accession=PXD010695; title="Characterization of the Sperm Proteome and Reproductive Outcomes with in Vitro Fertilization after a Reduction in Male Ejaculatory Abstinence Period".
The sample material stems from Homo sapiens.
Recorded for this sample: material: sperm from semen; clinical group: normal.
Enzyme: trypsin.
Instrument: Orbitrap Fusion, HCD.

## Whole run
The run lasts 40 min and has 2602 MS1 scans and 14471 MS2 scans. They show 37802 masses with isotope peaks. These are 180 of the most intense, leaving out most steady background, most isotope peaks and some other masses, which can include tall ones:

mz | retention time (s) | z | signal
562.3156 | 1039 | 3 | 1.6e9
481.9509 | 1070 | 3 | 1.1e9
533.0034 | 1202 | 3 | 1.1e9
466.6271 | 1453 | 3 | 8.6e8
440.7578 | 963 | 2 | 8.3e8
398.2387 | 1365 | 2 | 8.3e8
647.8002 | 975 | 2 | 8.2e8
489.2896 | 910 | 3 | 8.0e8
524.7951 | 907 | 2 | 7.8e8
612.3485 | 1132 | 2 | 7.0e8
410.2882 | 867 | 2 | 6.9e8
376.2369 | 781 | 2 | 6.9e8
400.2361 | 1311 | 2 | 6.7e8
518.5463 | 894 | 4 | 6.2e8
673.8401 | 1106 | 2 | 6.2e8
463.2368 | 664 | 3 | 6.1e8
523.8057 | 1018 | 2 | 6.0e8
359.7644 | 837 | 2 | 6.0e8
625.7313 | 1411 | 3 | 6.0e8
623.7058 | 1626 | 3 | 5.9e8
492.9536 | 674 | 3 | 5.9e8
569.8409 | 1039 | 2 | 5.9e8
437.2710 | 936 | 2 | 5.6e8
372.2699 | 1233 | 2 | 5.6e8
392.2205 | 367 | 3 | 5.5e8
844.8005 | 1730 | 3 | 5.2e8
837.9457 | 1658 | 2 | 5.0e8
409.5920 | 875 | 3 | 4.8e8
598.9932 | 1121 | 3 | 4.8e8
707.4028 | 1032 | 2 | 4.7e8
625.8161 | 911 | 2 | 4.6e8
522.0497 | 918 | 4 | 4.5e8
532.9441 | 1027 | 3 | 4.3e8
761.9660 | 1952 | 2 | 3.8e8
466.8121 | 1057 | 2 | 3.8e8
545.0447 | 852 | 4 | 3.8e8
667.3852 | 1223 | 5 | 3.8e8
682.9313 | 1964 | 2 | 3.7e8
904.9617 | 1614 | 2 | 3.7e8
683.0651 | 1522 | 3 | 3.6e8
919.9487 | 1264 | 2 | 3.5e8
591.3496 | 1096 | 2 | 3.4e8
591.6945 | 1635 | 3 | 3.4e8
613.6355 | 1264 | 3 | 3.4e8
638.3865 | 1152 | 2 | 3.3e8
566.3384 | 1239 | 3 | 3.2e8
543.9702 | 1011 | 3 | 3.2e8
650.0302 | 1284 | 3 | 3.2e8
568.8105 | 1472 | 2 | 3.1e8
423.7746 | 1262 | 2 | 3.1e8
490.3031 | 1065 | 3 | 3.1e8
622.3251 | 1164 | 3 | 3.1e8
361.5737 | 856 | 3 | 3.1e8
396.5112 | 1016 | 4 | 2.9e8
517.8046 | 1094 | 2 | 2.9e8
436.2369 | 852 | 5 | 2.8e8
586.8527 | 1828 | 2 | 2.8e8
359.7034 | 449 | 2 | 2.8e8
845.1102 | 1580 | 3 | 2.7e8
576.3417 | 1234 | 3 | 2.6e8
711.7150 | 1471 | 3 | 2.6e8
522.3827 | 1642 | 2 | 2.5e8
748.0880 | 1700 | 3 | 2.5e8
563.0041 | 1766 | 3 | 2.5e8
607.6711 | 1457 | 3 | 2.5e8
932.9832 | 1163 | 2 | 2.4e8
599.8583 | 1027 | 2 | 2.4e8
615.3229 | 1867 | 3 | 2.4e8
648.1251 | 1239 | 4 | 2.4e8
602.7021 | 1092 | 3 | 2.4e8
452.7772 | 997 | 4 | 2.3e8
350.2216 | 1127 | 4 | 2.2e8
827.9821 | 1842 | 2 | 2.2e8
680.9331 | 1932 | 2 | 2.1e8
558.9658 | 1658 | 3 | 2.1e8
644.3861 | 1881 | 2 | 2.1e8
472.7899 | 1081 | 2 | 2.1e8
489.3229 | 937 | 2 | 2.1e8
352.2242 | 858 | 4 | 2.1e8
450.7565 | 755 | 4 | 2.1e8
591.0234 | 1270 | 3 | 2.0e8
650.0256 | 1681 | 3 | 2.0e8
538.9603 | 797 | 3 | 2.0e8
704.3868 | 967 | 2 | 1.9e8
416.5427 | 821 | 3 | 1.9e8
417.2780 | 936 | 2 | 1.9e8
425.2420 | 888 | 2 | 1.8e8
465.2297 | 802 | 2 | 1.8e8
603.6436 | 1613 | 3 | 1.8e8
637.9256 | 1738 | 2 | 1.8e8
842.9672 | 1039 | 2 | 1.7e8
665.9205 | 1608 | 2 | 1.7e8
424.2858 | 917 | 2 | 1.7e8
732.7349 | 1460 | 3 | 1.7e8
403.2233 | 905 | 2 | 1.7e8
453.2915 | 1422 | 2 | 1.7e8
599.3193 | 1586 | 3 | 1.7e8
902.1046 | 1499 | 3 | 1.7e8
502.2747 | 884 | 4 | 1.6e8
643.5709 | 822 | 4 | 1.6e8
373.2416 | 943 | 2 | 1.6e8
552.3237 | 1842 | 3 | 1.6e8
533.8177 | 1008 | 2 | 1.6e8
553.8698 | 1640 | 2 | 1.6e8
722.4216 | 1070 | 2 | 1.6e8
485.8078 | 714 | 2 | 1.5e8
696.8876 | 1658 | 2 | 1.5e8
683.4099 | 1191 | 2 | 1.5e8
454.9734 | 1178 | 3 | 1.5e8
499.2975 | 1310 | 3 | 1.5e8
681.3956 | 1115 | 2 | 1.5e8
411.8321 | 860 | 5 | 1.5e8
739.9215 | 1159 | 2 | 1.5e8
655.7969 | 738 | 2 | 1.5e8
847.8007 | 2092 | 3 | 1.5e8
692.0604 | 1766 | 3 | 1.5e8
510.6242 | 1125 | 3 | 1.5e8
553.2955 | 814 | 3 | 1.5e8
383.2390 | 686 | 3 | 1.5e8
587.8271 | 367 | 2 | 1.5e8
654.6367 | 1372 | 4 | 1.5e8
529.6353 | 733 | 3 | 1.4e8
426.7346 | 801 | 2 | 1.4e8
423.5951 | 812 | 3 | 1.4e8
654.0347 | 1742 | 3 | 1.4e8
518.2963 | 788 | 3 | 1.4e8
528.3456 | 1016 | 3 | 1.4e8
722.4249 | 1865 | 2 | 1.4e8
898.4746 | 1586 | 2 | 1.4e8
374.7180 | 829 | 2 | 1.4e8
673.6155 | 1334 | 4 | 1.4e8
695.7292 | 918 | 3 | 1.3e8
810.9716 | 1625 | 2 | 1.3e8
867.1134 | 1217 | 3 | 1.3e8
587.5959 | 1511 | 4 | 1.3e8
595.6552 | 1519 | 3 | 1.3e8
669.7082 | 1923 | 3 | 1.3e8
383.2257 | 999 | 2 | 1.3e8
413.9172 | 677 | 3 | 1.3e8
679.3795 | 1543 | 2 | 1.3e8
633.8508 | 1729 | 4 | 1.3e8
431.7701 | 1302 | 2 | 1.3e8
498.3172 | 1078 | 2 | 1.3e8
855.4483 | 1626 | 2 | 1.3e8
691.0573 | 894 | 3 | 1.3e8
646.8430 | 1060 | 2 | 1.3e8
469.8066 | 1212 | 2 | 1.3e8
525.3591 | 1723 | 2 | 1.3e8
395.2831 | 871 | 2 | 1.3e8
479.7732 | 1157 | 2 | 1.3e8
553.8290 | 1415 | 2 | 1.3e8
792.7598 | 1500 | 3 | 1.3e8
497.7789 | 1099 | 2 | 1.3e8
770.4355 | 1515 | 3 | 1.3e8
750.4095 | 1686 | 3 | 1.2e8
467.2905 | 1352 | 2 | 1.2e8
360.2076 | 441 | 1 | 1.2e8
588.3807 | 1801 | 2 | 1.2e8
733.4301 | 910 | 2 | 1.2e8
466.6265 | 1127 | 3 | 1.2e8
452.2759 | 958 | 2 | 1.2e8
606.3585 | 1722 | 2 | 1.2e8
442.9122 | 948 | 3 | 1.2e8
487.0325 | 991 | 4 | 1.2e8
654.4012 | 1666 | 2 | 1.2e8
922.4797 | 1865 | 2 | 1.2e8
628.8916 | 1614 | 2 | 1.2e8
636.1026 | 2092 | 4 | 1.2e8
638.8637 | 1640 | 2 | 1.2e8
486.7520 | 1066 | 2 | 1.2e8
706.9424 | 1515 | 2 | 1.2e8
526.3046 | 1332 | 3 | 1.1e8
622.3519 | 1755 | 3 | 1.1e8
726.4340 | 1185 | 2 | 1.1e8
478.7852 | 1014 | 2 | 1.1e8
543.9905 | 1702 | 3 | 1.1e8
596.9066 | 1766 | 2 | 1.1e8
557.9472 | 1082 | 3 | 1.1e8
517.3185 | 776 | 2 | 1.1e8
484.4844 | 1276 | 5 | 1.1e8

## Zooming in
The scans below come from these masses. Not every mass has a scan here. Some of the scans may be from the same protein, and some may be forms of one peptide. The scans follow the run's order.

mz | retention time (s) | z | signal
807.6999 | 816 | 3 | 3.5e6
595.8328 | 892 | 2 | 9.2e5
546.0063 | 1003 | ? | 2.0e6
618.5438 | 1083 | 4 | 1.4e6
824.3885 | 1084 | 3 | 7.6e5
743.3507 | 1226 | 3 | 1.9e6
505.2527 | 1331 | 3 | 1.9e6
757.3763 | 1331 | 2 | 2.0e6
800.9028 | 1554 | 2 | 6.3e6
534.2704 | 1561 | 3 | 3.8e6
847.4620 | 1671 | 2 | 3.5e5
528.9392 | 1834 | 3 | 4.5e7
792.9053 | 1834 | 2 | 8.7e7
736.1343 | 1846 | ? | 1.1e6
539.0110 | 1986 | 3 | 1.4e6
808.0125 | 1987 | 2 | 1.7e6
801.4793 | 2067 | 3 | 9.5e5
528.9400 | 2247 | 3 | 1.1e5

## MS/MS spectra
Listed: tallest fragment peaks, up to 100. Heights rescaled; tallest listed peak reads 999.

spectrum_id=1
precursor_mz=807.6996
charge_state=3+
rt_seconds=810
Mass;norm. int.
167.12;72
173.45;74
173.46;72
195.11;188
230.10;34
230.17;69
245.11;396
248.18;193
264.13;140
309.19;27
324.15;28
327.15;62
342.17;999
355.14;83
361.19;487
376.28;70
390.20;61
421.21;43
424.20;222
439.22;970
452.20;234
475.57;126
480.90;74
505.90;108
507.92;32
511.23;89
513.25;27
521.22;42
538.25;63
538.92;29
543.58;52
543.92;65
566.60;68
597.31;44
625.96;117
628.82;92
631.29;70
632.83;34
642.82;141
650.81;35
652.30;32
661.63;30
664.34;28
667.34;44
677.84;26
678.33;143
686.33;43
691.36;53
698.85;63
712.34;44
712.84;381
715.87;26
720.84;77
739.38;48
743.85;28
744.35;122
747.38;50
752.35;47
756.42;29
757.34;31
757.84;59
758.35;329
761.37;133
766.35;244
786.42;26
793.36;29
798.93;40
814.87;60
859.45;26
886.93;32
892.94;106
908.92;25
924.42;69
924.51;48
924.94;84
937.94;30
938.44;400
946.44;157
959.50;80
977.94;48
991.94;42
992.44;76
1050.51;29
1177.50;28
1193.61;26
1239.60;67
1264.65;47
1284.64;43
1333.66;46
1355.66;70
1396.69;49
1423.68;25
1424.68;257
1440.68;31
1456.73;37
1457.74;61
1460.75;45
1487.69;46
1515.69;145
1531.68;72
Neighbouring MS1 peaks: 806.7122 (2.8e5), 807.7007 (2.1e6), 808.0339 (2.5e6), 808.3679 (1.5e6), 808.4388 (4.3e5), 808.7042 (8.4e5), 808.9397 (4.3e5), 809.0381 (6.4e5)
Top candidate: not identified

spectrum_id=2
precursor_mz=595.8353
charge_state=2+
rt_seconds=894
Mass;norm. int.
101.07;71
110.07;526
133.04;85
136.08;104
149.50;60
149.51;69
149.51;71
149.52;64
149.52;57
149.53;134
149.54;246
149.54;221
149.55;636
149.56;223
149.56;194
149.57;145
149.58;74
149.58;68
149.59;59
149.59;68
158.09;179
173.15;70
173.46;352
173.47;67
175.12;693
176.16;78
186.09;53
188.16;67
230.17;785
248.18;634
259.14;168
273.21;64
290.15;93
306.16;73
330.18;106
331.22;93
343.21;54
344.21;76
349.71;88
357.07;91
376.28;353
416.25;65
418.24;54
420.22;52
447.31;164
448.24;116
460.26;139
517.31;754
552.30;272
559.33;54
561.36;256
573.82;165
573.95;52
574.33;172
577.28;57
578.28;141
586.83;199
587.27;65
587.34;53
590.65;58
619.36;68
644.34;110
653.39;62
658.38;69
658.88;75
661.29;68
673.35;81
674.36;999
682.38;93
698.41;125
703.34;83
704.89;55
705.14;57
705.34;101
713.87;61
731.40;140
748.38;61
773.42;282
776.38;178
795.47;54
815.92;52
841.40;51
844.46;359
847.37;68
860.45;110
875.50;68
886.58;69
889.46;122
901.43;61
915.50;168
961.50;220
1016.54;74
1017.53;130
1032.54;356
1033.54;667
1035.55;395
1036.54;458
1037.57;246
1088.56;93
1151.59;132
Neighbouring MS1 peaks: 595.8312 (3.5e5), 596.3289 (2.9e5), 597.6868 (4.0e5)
Top candidate: [TMT6plex]-TEVDVAATR
Posterior probability: 0.90
Protein: Leucine rich adaptor protein 1 (LURAP1, Q96LR2)
Labelled peaks: {"y1 +R": 175.12, "y4 +AAT": 418.24, "y5 +V": 517.31, "y7 +VD": 731.40, "y8 +E": 860.45, "b1 +[TMT6plex]-T": 331.22, "b2 +E": 460.26, "b3 +V": 559.33, "b4 +D": 674.36, "b5 +V": 773.42, "b6 +A": 844.46, "b7 +A": 915.50, "b8 +T": 1016.54, "y1-NH3": 158.09, "y2-NH3": 259.14, "y3-NH3": 330.18, "precursor-H2O²⁺": 586.83, "intact tag": 230.17}

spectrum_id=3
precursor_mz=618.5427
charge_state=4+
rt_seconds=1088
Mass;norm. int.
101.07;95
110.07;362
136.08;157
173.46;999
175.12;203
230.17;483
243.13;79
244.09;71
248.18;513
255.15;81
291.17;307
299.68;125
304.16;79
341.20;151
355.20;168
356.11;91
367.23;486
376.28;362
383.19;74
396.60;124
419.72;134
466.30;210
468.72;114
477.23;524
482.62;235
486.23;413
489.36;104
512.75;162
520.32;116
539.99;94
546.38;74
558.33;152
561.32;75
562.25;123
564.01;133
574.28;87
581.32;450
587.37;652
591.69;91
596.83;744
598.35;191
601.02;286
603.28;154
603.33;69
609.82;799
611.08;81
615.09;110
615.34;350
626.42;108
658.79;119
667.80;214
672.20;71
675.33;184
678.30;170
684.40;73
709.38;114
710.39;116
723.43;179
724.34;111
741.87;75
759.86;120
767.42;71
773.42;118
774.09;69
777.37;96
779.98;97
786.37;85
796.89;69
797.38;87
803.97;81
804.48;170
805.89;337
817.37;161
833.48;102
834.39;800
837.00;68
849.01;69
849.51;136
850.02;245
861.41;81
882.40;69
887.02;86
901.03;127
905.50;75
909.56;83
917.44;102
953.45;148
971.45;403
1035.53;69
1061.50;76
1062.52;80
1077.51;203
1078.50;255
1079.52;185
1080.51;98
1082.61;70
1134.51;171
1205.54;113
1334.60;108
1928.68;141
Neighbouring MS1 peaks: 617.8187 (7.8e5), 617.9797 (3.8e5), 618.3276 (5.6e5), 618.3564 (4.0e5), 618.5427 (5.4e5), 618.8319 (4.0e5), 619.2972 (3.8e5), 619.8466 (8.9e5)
Top candidate: [TMT6plex]-HVDQEDAIEAYHGVC[Carbamidomethyl]QTNR
Posterior probability: 0.99
Protein: a variant or close relative of Unconventional myosin-Vb (MYO5B, Q9ULV0)
Labelled peaks: {"y1 +R": 175.12, "y5": 678.30, "y6 +V": 777.37, "y7 +G": 834.39, "y8 +H": 971.45, "y8²⁺": 486.23, "y9 +Y": 1134.51, "y10 +A": 1205.54, "y10²⁺": 603.28, "y11 +E": 1334.60, "y11²⁺": 667.80, "y12²⁺ +I": 724.34, "y13²⁺ +A": 759.86, "y14²⁺ +D": 817.37, "b1 +[TMT6plex]-H": 367.23, "b2 +V": 466.30, "b3 +D": 581.32, "b3²⁺": 291.17, "b4 +Q": 709.38, "b4²⁺": 355.20, "b5²⁺ +E": 419.72, "b6 +D": 953.45, "b6²⁺": 477.23, "b7²⁺ +A": 512.75, "y11-H2O²⁺": 658.79, "b6-NH3²⁺": 468.72, "Imm-Q": 101.07, "Imm-H": 110.07, "Imm-Y": 136.08, "intact tag": 230.17}

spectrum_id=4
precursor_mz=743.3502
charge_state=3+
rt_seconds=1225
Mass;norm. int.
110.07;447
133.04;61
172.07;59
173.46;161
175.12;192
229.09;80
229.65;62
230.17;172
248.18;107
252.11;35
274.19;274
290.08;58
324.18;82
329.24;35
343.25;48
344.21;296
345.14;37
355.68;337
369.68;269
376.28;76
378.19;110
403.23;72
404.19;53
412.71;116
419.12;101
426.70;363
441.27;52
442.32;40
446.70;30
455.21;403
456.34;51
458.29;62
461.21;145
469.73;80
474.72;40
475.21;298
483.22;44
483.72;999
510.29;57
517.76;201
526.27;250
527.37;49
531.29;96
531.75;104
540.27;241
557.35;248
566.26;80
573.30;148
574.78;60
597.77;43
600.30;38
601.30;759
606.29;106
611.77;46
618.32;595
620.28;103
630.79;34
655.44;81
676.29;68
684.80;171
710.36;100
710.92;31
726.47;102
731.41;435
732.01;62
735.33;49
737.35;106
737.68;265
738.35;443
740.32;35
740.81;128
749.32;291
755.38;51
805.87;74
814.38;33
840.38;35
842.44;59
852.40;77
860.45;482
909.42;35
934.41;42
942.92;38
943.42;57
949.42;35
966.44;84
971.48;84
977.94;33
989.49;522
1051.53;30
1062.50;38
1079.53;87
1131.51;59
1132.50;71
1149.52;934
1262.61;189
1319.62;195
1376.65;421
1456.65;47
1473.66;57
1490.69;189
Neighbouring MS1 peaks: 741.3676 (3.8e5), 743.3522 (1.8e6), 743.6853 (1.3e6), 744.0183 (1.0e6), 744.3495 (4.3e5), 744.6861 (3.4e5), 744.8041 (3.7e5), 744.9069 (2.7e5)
Top candidate: [TMT6plex]-NPC[Carbamidomethyl]HNGGLC[Carbamidomethyl]EEISQEVR
Posterior probability: 0.99
Protein: Lactadherin (MFGE8, Q08431)
Labelled peaks: {"y1 +R": 175.12, "y2 +V": 274.19, "y3 +E": 403.23, "y4 +Q": 531.29, "y5 +S": 618.32, "y6 +I": 731.41, "y7 +E": 860.45, "y8 +E": 989.49, "y9 +C[Carbamidomethyl]": 1149.52, "y10 +L": 1262.61, "y11 +G": 1319.62, "y12 +G": 1376.65, "y13 +N": 1490.69, "y14²⁺ +H": 814.38, "y16²⁺ +PC[Carbamidomethyl]": 942.92, "b1 +[TMT6plex]-N": 344.21, "b2 +P": 441.27, "b3 +C[Carbamidomethyl]": 601.30, "b4 +H": 738.35, "b4²⁺": 369.68, "b5 +N": 852.40, "b5²⁺": 426.70, "b6 +G": 909.42, "b6²⁺": 455.21, "b7 +G": 966.44, "b7²⁺": 483.72, "b8 +L": 1079.53, "b8²⁺": 540.27, "b9²⁺ +C[Carbamidomethyl]": 620.28, "b10²⁺ +E": 684.80, "b11²⁺ +E": 749.32, "b12²⁺ +I": 805.87, "b15²⁺ +SQE": 977.94, "y7-H2O": 842.44, "y8-H2O": 971.48, "y9-H2O": 1131.51, "y9-NH3": 1132.50, "y9-H2O²⁺": 566.26, "y13-NH3": 1473.66, "y16-NH3²⁺": 934.41, "b6-NH3²⁺": 446.70, "b7-NH3": 949.42, "b7-H2O²⁺": 474.72, "b7-NH3²⁺": 475.21, "b8-NH3": 1062.50, "b8-NH3²⁺": 531.75, "b9-NH3²⁺": 611.77, "b10-NH3²⁺": 676.29, "b11-H2O²⁺": 740.32, "b11-NH3²⁺": 740.81, "b13-H2O²⁺": 840.38, "a3": 573.30, "a4": 710.36, "a8": 1051.53, "precursor-H2O³⁺": 737.35, "precursor-NH3³⁺": 737.68, "int. NG": 172.07, "int. NGG": 229.09, "int. HN": 252.11, "int. C[Carbamidomethyl]E": 290.08, "int. SQE": 345.14, "int. C[Carbamidomethyl]EE": 419.12, "Imm-H": 110.07, "Imm-C(cam)": 133.04, "intact tag": 230.17, "y16²⁺ M+1": 943.42}

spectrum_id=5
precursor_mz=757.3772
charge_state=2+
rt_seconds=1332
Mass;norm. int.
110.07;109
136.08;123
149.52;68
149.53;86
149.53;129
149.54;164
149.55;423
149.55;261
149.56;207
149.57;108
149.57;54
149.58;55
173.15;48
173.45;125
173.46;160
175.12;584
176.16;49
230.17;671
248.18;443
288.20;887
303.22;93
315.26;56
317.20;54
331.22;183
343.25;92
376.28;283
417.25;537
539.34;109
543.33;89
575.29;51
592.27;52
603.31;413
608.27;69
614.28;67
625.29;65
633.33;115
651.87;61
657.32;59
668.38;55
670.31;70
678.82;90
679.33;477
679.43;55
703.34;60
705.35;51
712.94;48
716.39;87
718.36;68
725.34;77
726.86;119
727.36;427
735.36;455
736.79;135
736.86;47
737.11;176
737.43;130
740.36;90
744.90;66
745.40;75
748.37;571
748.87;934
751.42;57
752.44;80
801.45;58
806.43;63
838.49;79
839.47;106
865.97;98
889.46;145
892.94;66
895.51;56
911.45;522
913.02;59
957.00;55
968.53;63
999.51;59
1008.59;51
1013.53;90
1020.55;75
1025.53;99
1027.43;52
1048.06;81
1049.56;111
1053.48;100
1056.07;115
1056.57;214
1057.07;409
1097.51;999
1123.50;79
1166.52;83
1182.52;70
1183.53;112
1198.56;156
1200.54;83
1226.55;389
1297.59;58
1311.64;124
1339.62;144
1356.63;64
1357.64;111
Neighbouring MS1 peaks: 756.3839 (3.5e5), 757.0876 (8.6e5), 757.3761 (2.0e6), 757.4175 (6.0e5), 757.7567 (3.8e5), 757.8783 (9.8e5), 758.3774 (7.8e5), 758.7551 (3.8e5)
Top candidate: [TMT6plex]-SFC[Carbamidomethyl]STVADEIR
Posterior probability: 0.85
Next best: something unlisted, probability 0.15
Protein: Glutamate receptor ionotropic, kainate 3 (GRIK3, Q13003)
Labelled peaks: {"y1 +R": 175.12, "y2 +I": 288.20, "y3 +E": 417.25, "y5 +AD": 603.31, "b1 +[TMT6plex]-S": 317.20, "b6": 911.45, "b8 +AD": 1097.51, "b9 +E": 1226.55, "b10 +I": 1339.62, "a9": 1198.56, "a10": 1311.64, "precursor-H2O²⁺": 748.37, "precursor-NH3²⁺": 748.87, "intact tag": 230.17}
Another precursor seems to contribute: [TMT6plex]-SEEQLK[TMT6plex]EEGIEYK[TMT6plex], charge 3, m/z 757.09; its peaks: y1 376.28, y2 539.34, b3 575.29, y3 668.38, b4 703.34, y5 838.49

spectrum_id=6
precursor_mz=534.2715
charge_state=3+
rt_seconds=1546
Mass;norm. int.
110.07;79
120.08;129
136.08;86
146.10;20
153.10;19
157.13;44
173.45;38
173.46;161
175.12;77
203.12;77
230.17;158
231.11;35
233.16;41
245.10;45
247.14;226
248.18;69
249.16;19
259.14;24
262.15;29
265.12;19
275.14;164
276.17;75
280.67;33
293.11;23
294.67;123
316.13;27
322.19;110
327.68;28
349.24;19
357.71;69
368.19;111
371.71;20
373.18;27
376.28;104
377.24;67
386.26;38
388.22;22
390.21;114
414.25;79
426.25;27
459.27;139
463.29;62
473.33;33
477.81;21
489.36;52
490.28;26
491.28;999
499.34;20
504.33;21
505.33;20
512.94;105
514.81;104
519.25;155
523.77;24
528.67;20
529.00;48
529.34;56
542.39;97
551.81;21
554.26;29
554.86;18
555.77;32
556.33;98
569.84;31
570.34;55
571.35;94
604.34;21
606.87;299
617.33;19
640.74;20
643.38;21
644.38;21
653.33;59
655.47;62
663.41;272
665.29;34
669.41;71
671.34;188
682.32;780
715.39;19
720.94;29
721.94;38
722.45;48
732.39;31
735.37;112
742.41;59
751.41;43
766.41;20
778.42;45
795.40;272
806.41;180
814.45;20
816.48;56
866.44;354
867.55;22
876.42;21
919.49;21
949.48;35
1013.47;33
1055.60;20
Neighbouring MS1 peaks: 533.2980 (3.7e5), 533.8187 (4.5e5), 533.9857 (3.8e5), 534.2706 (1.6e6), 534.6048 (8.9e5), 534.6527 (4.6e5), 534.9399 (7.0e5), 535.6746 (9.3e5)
Top candidate: [TMT6plex]-FNPM[Oxidation]AIYENTR
Posterior probability: 0.99
Protein: Lysozyme-like protein 4 (LYZL4, Q96KX0)
Labelled peaks: {"y1 +R": 175.12, "y2 +T": 276.17, "y3 +N": 390.21, "y4 +E": 519.25, "y5 +Y": 682.32, "y6 +I": 795.40, "y7 +A": 866.44, "y8 +M[Oxidation]": 1013.47, "y9²⁺ +P": 555.77, "b1 +[TMT6plex]-F": 377.24, "b2 +N": 491.28, "b4 +PM[Oxidation]": 735.37, "b5 +A": 806.41, "b6 +I": 919.49, "y2-NH3": 259.14, "y3-NH3": 373.18, "y5-NH3": 665.29, "y8-CH4SO": 949.48, "y9-CH4SO²⁺": 523.77, "b5-CH4SO": 742.41, "a1": 349.24, "a2": 463.29, "a5": 778.42, "precursor-CH4SO³⁺": 512.94, "int. PM[Oxidation]": 245.10, "int. YE-CO": 265.12, "int. YE": 293.11, "int. PM[Oxidation]A": 316.13, "Imm-F": 120.08, "Imm-Y": 136.08, "intact tag": 230.17}

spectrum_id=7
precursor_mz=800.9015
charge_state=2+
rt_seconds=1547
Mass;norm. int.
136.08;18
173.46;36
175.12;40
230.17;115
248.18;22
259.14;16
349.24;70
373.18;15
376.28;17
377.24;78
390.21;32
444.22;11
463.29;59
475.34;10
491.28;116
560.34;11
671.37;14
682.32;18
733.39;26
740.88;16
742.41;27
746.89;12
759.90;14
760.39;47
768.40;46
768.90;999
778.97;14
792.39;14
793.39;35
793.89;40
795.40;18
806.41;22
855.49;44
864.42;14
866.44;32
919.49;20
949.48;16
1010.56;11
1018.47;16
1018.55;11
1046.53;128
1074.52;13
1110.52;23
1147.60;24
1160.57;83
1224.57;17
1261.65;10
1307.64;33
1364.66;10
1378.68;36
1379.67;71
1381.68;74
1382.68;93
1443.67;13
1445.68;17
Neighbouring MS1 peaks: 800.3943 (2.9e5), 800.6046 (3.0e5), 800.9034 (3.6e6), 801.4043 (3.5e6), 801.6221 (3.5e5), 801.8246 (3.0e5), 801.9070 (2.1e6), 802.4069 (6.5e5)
The same neutral mass as scan 6, in a different charge state and at about the same time. The peaks in common include scan 6's b2, b5, b6, y1, y3, y5, y6 and y7.
Top candidate: [TMT6plex]-FNPM[Oxidation]AIYENTR
Posterior probability: 0.99
Protein: Lysozyme-like protein 4 (LYZL4, Q96KX0)
Labelled peaks: {"y1 +R": 175.12, "y3 +NT": 390.21, "y5 +YE": 682.32, "y6 +I": 795.40, "y7 +A": 866.44, "y9 +PM[Oxidation]": 1110.52, "y10 +N": 1224.57, "b1 +[TMT6plex]-F": 377.24, "b2 +N": 491.28, "b5 +PM[Oxidation]A": 806.41, "b6 +I": 919.49, "y2-NH3": 259.14, "y3-NH3": 373.18, "y8-CH4SO": 949.48, "y9-CH4SO": 1046.53, "y10-CH4SO": 1160.57, "b4-CH4SO": 671.37, "b5-CH4SO": 742.41, "b6-CH4SO": 855.49, "b7-CH4SO": 1018.55, "b8-CH4SO": 1147.60, "b9-CH4SO": 1261.65, "b9-H2O": 1307.64, "a1": 349.24, "a2": 463.29, "a3": 560.34, "precursor-CH4SO²⁺": 768.90, "precursor-NH3²⁺": 792.39, "Imm-Y": 136.08, "intact tag": 230.17}

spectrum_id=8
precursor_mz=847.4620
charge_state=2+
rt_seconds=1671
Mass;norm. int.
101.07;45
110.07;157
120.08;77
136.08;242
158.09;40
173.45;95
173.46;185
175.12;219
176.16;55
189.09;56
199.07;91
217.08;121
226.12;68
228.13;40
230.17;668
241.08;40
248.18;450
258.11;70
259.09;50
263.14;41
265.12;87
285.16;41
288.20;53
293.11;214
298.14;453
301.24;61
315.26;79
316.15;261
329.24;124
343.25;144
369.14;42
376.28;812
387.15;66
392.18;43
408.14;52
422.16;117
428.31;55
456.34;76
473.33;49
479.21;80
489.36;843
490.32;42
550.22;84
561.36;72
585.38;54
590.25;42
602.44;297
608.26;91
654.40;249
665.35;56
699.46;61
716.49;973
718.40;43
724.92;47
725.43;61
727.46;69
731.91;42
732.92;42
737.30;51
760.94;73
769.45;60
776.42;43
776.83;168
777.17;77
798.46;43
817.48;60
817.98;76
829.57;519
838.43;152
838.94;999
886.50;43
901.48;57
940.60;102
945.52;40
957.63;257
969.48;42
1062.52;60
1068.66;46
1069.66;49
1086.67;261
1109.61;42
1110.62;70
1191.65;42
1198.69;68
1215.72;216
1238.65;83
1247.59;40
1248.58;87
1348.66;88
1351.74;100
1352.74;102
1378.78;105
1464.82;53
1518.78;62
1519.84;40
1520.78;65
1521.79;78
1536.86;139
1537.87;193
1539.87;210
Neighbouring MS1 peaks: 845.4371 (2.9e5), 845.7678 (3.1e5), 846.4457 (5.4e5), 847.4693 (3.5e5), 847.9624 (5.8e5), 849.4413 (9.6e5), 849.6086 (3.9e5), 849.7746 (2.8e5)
Top candidate: DTVYEEQINILK[TMT6plex]
Posterior probability: 0.99
Protein: Unconventional myosin-Vb (MYO5B, Q9ULV0)
Labelled peaks: {"y1 +K[TMT6plex]": 376.28, "y2 +L": 489.36, "y3 +I": 602.44, "y4 +N": 716.49, "y5 +I": 829.57, "y6 +Q": 957.63, "y7 +E": 1086.67, "y8 +E": 1215.72, "y9 +Y": 1378.78, "b2 +DT": 217.08, "b3 +V": 316.15, "b4 +Y": 479.21, "b5 +E": 608.26, "b6 +E": 737.30, "y4-NH3": 699.46, "y6-NH3": 940.60, "y7-H2O": 1068.66, "y8-NH3": 1198.69, "b2-H2O": 199.07, "b3-H2O": 298.14, "b5-H2O": 590.25, "a2": 189.09, "precursor-NH3²⁺": 838.94, "int. IN": 228.13, "int. EE-H2O": 241.08, "int. EQ": 258.11, "int. EE": 259.09, "int. VY": 263.14, "int. YE-CO": 265.12, "int. YE": 293.11, "int. EEQ-H2O": 369.14, "int. EEQ": 387.15, "int. VYE": 392.18, "int. YEE": 422.16, "int. YEEQ": 550.22, "Imm-Q": 101.07, "Imm-Y": 136.08, "intact tag": 230.17, "y7-H2O M+1": 1069.66}

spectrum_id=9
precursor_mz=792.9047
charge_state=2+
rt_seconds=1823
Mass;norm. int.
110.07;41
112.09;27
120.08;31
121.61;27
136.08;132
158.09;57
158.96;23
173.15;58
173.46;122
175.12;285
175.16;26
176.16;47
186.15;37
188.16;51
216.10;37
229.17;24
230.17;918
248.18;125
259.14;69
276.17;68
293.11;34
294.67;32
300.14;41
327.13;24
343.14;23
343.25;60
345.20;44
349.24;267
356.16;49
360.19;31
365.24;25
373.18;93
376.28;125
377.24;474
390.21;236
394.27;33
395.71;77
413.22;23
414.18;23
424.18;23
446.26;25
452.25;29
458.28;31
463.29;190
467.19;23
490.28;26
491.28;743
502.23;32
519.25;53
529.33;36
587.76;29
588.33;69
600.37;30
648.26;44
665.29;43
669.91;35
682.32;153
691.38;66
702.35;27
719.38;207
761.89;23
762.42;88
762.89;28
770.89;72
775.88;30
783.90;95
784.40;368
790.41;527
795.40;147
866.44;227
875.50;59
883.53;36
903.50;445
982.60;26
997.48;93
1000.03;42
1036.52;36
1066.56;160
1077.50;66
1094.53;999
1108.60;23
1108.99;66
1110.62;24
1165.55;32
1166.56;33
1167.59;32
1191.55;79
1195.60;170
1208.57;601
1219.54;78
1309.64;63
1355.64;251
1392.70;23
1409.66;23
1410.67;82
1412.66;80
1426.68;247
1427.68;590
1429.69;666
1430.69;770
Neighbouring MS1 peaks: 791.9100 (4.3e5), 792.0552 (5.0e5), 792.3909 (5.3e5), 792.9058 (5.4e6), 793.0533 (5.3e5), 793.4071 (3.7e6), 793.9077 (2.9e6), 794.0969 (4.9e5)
Against scan 7, this peptide measures about 15.99 Da lighter. Recurring here: that scan's b1, b2, y1, y3, y5, y6 and y7. Moved by the same mass: scan 7's b5 to 790.41, b6 to 903.50, y9 to 1094.53, y10 to 1208.57.
Top candidate: [TMT6plex]-FNPMAIYENTR
Posterior probability: 0.99
Protein: Lysozyme-like protein 4 (LYZL4, Q96KX0)
Labelled peaks: {"y1 +R": 175.12, "y2 +T": 276.17, "y3 +N": 390.21, "y4 +E": 519.25, "y5 +Y": 682.32, "y6 +I": 795.40, "y7 +A": 866.44, "y8 +M": 997.48, "y9 +P": 1094.53, "y10 +N": 1208.57, "b1 +[TMT6plex]-F": 377.24, "b2 +N": 491.28, "b3 +P": 588.33, "b4 +M": 719.38, "b5 +A": 790.41, "b6 +I": 903.50, "b7 +Y": 1066.56, "b8 +E": 1195.60, "b9 +N": 1309.64, "y1-NH3": 158.09, "y2-NH3": 259.14, "y3-NH3": 373.18, "y4-NH3": 502.23, "y5-NH3": 665.29, "y9-NH3": 1077.50, "y10-NH3": 1191.55, "b4-NH3": 702.35, "a1": 349.24, "a2": 463.29, "a4": 691.38, "a5": 762.42, "a6": 875.50, "precursor-H2O²⁺": 783.90, "precursor-NH3²⁺": 784.40, "int. NT": 216.10, "int. YE": 293.11, "int. PMA": 300.14, "int. NPM": 343.14, "int. PMAI": 413.22, "int. NPMA": 414.18, "Imm-R-NH3": 112.09, "Imm-F": 120.08, "Imm-Y": 136.08, "intact tag": 230.17}

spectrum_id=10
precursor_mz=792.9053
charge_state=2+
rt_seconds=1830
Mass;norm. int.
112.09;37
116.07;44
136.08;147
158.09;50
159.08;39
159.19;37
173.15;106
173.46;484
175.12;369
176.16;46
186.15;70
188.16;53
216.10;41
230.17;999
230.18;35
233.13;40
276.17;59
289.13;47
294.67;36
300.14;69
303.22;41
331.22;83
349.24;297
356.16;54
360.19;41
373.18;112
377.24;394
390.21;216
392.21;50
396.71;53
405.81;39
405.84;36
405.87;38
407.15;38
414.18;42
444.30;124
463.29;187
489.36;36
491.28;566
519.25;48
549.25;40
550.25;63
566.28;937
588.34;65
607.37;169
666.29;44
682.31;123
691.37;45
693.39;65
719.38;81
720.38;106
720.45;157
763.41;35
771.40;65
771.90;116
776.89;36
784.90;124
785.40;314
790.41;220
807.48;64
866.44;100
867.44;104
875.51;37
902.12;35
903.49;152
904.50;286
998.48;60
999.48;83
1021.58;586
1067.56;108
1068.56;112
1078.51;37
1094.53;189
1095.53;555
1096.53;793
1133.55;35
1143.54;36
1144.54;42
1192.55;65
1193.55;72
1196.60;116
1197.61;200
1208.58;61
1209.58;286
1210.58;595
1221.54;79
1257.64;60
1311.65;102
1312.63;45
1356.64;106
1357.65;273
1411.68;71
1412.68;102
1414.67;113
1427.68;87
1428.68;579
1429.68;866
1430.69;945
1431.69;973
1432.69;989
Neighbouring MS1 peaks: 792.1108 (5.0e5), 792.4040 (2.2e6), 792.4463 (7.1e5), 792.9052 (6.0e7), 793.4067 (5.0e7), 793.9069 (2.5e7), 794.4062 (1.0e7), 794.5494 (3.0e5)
Same precursor as scan 9 and at about the same time. The peaks in common include scan 9's y1, y2, y3, y4, y5, y7, y9 and y10.
Top candidate: [TMT6plex]-FNPMAIYENTR
Posterior probability: 0.99
Protein: Lysozyme-like protein 4 (LYZL4, Q96KX0)
Labelled peaks: {"y1 +R": 175.12, "y2 +T": 276.17, "y3 +N": 390.21, "y4 +E": 519.25, "y5 +Y": 682.31, "y7 +AI": 866.44, "y9 +PM": 1094.53, "y10 +N": 1208.58, "b1 +[TMT6plex]-F": 377.24, "b2 +N": 491.28, "b3 +P": 588.34, "b4 +M": 719.38, "b5 +A": 790.41, "b6 +I": 903.49, "y1-NH3": 158.09, "y3-NH3": 373.18, "a1": 349.24, "a2": 463.29, "a6": 875.51, "Imm-R-NH3": 112.09, "Imm-Y": 136.08, "intact tag": 230.17, "y7 M+1": 867.44}

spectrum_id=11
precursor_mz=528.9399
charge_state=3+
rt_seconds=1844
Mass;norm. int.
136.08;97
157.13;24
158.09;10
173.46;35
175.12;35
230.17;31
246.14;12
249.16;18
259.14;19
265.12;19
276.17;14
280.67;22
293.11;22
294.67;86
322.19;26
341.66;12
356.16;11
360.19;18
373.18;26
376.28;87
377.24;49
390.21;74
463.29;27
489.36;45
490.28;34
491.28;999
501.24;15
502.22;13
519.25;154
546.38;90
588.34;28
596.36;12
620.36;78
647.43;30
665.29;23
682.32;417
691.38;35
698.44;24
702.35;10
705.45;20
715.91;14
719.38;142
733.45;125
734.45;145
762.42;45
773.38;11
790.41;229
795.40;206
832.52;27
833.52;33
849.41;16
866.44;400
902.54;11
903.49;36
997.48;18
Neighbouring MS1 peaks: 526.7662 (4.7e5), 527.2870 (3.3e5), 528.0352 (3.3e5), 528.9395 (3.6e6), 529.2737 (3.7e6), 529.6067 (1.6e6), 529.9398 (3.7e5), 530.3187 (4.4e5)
The same neutral mass as scan 10, in a different charge state and at about the same time. The peaks in common include scan 10's b5, b6, y1, y2, y3, y4, y5 and y7.
Top candidate: [TMT6plex]-FNPMAIYENTR
Posterior probability: 0.99
Protein: Lysozyme-like protein 4 (LYZL4, Q96KX0)
Labelled peaks: {"y1 +R": 175.12, "y2 +T": 276.17, "y3 +N": 390.21, "y4 +E": 519.25, "y5 +Y": 682.32, "y5²⁺": 341.66, "y6 +I": 795.40, "y7 +A": 866.44, "y8 +M": 997.48, "b1 +[TMT6plex]-F": 377.24, "b2 +N": 491.28, "b3 +P": 588.34, "b4 +M": 719.38, "b5 +A": 790.41, "b6 +I": 903.49, "y1-NH3": 158.09, "y2-NH3": 259.14, "y3-NH3": 373.18, "y4-H2O": 501.24, "y4-NH3": 502.22, "y5-NH3": 665.29, "y7-NH3": 849.41, "b4-NH3": 702.35, "b5-NH3": 773.38, "a2": 463.29, "a4": 691.38, "a5": 762.42, "int. YE-CO": 265.12, "int. YE": 293.11, "Imm-Y": 136.08, "intact tag": 230.17}

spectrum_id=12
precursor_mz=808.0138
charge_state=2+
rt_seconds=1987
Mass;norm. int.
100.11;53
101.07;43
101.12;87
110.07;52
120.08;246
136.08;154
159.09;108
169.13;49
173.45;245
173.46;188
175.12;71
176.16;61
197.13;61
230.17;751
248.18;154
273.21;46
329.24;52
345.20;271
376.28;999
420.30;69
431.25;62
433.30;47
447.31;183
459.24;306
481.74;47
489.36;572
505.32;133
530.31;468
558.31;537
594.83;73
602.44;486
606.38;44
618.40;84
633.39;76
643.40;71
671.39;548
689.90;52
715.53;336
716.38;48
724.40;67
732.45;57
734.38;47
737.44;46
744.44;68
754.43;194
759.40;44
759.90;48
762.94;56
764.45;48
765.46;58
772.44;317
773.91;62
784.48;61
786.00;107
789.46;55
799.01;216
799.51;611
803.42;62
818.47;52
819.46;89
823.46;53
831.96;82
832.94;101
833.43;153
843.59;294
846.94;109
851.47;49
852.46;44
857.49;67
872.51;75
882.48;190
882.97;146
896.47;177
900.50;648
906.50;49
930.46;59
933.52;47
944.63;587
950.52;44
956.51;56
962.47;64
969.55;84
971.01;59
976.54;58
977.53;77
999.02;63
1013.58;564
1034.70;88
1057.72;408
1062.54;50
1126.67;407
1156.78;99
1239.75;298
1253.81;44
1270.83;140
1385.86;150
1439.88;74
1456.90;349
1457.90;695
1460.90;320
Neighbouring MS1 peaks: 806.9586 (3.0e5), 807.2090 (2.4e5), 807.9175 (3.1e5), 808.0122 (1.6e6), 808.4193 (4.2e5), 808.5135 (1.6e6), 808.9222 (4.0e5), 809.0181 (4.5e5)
Top candidate: [TMT6plex]-DNVLTQIILK[TMT6plex]
Posterior probability: 0.99
Protein: Kynurenine formamidase (AFMID, Q63HM1)
Labelled peaks: {"y1 +K[TMT6plex]": 376.28, "y2 +L": 489.36, "y3 +I": 602.44, "y4 +I": 715.53, "y5 +Q": 843.59, "y6 +T": 944.63, "y7 +L": 1057.72, "y8 +V": 1156.78, "y9 +N": 1270.83, "b1 +[TMT6plex]-D": 345.20, "b2 +N": 459.24, "b3 +V": 558.31, "b4 +L": 671.39, "b5 +T": 772.44, "b6 +Q": 900.50, "b7 +I": 1013.58, "b8 +I": 1126.67, "b9 +L": 1239.75, "y9-NH3": 1253.81, "b5-H2O": 754.43, "b6-H2O": 882.48, "a2": 431.25, "a3": 530.31, "a4": 643.40, "a5": 744.44, "a6": 872.51, "precursor-H2O²⁺": 799.01, "precursor-NH3²⁺": 799.51, "Imm-Q": 101.07, "intact tag": 230.17}

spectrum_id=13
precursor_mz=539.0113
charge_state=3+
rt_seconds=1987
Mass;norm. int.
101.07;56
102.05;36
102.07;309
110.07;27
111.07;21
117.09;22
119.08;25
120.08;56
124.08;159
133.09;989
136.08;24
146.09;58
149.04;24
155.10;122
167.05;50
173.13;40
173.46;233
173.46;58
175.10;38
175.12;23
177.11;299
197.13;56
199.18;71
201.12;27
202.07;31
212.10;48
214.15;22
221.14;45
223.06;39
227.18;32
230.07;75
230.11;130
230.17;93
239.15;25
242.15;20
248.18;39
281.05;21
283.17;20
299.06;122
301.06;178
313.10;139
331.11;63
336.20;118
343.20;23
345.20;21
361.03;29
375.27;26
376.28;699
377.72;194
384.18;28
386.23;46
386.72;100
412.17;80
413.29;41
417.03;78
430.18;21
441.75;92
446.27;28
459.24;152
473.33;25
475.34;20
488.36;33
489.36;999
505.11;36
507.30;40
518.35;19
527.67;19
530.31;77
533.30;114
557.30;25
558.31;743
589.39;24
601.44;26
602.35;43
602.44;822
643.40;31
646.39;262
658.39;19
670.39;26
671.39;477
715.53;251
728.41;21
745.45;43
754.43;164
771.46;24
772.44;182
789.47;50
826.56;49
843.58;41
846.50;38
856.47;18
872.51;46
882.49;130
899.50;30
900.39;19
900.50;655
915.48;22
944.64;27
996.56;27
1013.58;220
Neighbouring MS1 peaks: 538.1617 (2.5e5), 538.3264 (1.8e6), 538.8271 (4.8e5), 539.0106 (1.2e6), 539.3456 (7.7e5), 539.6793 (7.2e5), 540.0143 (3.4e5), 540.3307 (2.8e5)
The same neutral mass as scan 12, at another charge and at about the same time. Recurring here: that scan's b6, b7, y1, y2, y3, y4, y5 and y6.
Top candidate: [TMT6plex]-DNVLTQIILK[TMT6plex]
Posterior probability: 0.99
Protein: Kynurenine formamidase (AFMID, Q63HM1)
Labelled peaks: {"y1 +K[TMT6plex]": 376.28, "y2 +L": 489.36, "y3 +I": 602.44, "y4 +I": 715.53, "y5 +Q": 843.58, "y6 +T": 944.64, "b1 +[TMT6plex]-D": 345.20, "b2 +N": 459.24, "b3 +V": 558.31, "b4 +L": 671.39, "b5 +T": 772.44, "b6 +Q": 900.50, "b7 +I": 1013.58, "y5-NH3": 826.56, "b5-H2O": 754.43, "b6-H2O": 882.49, "b7-NH3": 996.56, "a3": 530.31, "a4": 643.40, "a6": 872.51, "int. II-CO": 199.18, "int. TQ-H2O": 212.10, "int. QI-CO": 214.15, "int. II": 227.18, "int. TQ": 230.11, "int. QI": 242.15, "int. LTQ": 343.20, "Imm-Q": 101.07, "intact tag": 230.17}

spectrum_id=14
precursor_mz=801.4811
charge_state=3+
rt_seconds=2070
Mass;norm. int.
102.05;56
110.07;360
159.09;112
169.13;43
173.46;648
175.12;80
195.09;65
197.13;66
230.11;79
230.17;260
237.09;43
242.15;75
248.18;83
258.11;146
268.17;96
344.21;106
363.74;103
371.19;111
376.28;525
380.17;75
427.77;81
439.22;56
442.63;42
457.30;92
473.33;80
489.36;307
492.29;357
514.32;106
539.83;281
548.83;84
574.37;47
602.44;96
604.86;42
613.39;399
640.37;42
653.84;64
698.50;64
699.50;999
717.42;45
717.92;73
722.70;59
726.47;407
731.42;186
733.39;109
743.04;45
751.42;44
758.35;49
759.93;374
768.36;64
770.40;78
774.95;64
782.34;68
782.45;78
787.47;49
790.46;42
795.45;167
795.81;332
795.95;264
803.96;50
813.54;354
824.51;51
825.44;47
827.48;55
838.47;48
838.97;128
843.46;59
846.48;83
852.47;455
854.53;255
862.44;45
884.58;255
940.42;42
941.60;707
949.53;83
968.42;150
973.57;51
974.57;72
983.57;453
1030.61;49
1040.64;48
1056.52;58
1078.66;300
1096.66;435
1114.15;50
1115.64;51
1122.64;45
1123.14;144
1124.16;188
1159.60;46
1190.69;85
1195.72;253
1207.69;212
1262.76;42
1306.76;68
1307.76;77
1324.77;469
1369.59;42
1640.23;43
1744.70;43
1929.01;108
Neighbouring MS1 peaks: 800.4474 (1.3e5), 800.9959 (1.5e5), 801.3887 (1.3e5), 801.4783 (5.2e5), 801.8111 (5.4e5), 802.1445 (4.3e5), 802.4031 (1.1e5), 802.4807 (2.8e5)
Top candidate: [TMT6plex]-NLGVIQELVEHGANPLLK[TMT6plex]
Posterior probability: 0.90
Protein: Ankyrin repeat domain-containing protein 16 (ANKRD16, Q6P6B7)
Labelled peaks: {"y1 +K[TMT6plex]": 376.28, "y2 +L": 489.36, "y3 +L": 602.44, "y4 +P": 699.50, "y5 +N": 813.54, "y6 +A": 884.58, "y7 +G": 941.60, "y8 +H": 1078.66, "y8²⁺": 539.83, "y9 +E": 1207.69, "y10 +V": 1306.76, "y12²⁺ +EL": 774.95, "y13²⁺ +Q": 838.97, "y16²⁺ +GVI": 973.57, "b1 +[TMT6plex]-N": 344.21, "b2 +L": 457.30, "b3 +G": 514.32, "b4 +V": 613.39, "b5 +I": 726.47, "b6 +Q": 854.53, "b7 +E": 983.57, "b8 +L": 1096.66, "b9 +V": 1195.72, "b10 +E": 1324.77, "b11²⁺ +H": 731.42, "b12²⁺ +G": 759.93, "b13²⁺ +A": 795.45, "b14²⁺ +N": 852.47, "b12-NH3²⁺": 751.42, "b14-H2O²⁺": 843.46, "precursor-NH3³⁺": 795.81, "int. HG": 195.09, "int. QE-CO": 230.11, "int. IQ": 242.15, "int. QE": 258.11, "int. IQE": 371.19, "int. HGAN": 380.17, "Imm-E": 102.05, "Imm-H": 110.07, "intact tag": 230.17, "b13²⁺ M+1": 795.95, "y10 M+1": 1307.76}

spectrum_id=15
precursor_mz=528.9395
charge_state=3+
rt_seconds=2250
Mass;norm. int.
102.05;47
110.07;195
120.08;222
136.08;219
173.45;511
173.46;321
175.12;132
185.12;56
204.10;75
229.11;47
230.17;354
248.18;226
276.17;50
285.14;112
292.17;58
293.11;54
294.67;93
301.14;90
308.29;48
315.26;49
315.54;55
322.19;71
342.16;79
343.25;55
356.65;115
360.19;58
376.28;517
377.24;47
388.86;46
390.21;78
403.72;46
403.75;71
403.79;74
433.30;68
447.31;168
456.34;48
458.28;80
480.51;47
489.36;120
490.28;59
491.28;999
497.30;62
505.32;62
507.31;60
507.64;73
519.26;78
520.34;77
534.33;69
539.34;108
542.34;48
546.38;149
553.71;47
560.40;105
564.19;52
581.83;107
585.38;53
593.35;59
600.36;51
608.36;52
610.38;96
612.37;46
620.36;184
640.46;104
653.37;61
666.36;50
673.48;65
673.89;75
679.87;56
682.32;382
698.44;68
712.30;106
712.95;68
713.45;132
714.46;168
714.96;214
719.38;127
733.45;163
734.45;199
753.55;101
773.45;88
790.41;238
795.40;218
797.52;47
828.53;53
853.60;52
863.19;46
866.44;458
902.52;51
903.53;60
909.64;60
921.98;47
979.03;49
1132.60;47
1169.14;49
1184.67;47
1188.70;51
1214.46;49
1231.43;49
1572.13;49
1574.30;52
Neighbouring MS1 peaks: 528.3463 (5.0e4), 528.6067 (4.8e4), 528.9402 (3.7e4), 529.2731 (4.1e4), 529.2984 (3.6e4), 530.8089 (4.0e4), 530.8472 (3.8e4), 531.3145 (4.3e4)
Same neutral mass as scan 10, in a different charge state, but 7 min later. The peaks in common include scan 10's b4, b5, y1, y2, y3, y4, y5 and y7.
Top candidate: [TMT6plex]-FNPMAIYENTR
Posterior probability: 0.99
Protein: Lysozyme-like protein 4 (LYZL4, Q96KX0)
Labelled peaks: {"y1 +R": 175.12, "y2 +T": 276.17, "y3 +N": 390.21, "y4 +E": 519.26, "y5 +Y": 682.32, "y6 +I": 795.40, "y7 +A": 866.44, "b1 +[TMT6plex]-F": 377.24, "b2 +N": 491.28, "b4 +PM": 719.38, "b5 +A": 790.41, "Imm-E": 102.05, "Imm-F": 120.08, "Imm-Y": 136.08, "intact tag": 230.17}
Another precursor seems to contribute: [TMT6plex]-LLLAIVGQ, charge 2, m/z 528.36; its peaks: y2 204.10, b2 456.34, b4 640.46, y7 713.45, b5 753.55, b7 909.64

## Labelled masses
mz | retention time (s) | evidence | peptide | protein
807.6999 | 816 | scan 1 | unknown | -
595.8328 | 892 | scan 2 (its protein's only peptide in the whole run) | [TMT6plex]-TEVDVAATR | LURAP1 (rests on one peptide)
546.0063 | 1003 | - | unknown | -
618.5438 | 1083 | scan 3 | [TMT6plex]-HVDQEDAIEAYHGVC[Carbamidomethyl]QTNR | a variant or close relative of MYO5B
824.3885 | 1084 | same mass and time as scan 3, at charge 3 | [TMT6plex]-HVDQEDAIEAYHGVC[Carbamidomethyl]QTNR | a variant or close relative of MYO5B
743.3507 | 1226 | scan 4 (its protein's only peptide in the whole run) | [TMT6plex]-NPC[Carbamidomethyl]HNGGLC[Carbamidomethyl]EEISQEVR | MFGE8 (rests on one peptide)
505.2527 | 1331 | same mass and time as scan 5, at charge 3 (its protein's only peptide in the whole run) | [TMT6plex]-SFC[Carbamidomethyl]STVADEIR | GRIK3 (rests on one peptide)
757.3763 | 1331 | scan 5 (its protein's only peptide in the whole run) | [TMT6plex]-SFC[Carbamidomethyl]STVADEIR | GRIK3 (rests on one peptide)
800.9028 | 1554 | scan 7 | [TMT6plex]-FNPM[Oxidation]AIYENTR | LYZL4
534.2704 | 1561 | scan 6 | [TMT6plex]-FNPM[Oxidation]AIYENTR | LYZL4
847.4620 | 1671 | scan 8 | DTVYEEQINILK[TMT6plex] | MYO5B
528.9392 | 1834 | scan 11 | [TMT6plex]-FNPMAIYENTR | LYZL4
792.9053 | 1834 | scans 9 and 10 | [TMT6plex]-FNPMAIYENTR | LYZL4
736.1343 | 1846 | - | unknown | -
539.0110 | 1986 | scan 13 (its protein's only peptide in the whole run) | [TMT6plex]-DNVLTQIILK[TMT6plex] | AFMID (rests on one peptide)
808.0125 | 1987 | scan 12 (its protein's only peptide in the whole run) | [TMT6plex]-DNVLTQIILK[TMT6plex] | AFMID (rests on one peptide)
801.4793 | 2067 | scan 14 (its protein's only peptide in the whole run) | [TMT6plex]-NLGVIQELVEHGANPLLK[TMT6plex] | ANKRD16 (rests on one peptide)
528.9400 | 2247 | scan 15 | [TMT6plex]-FNPMAIYENTR | LYZL4

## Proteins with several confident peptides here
- Scans 3 and 8: 2 peptides of Unconventional myosin-Vb (MYO5B, Q9ULV0) or of its close relatives.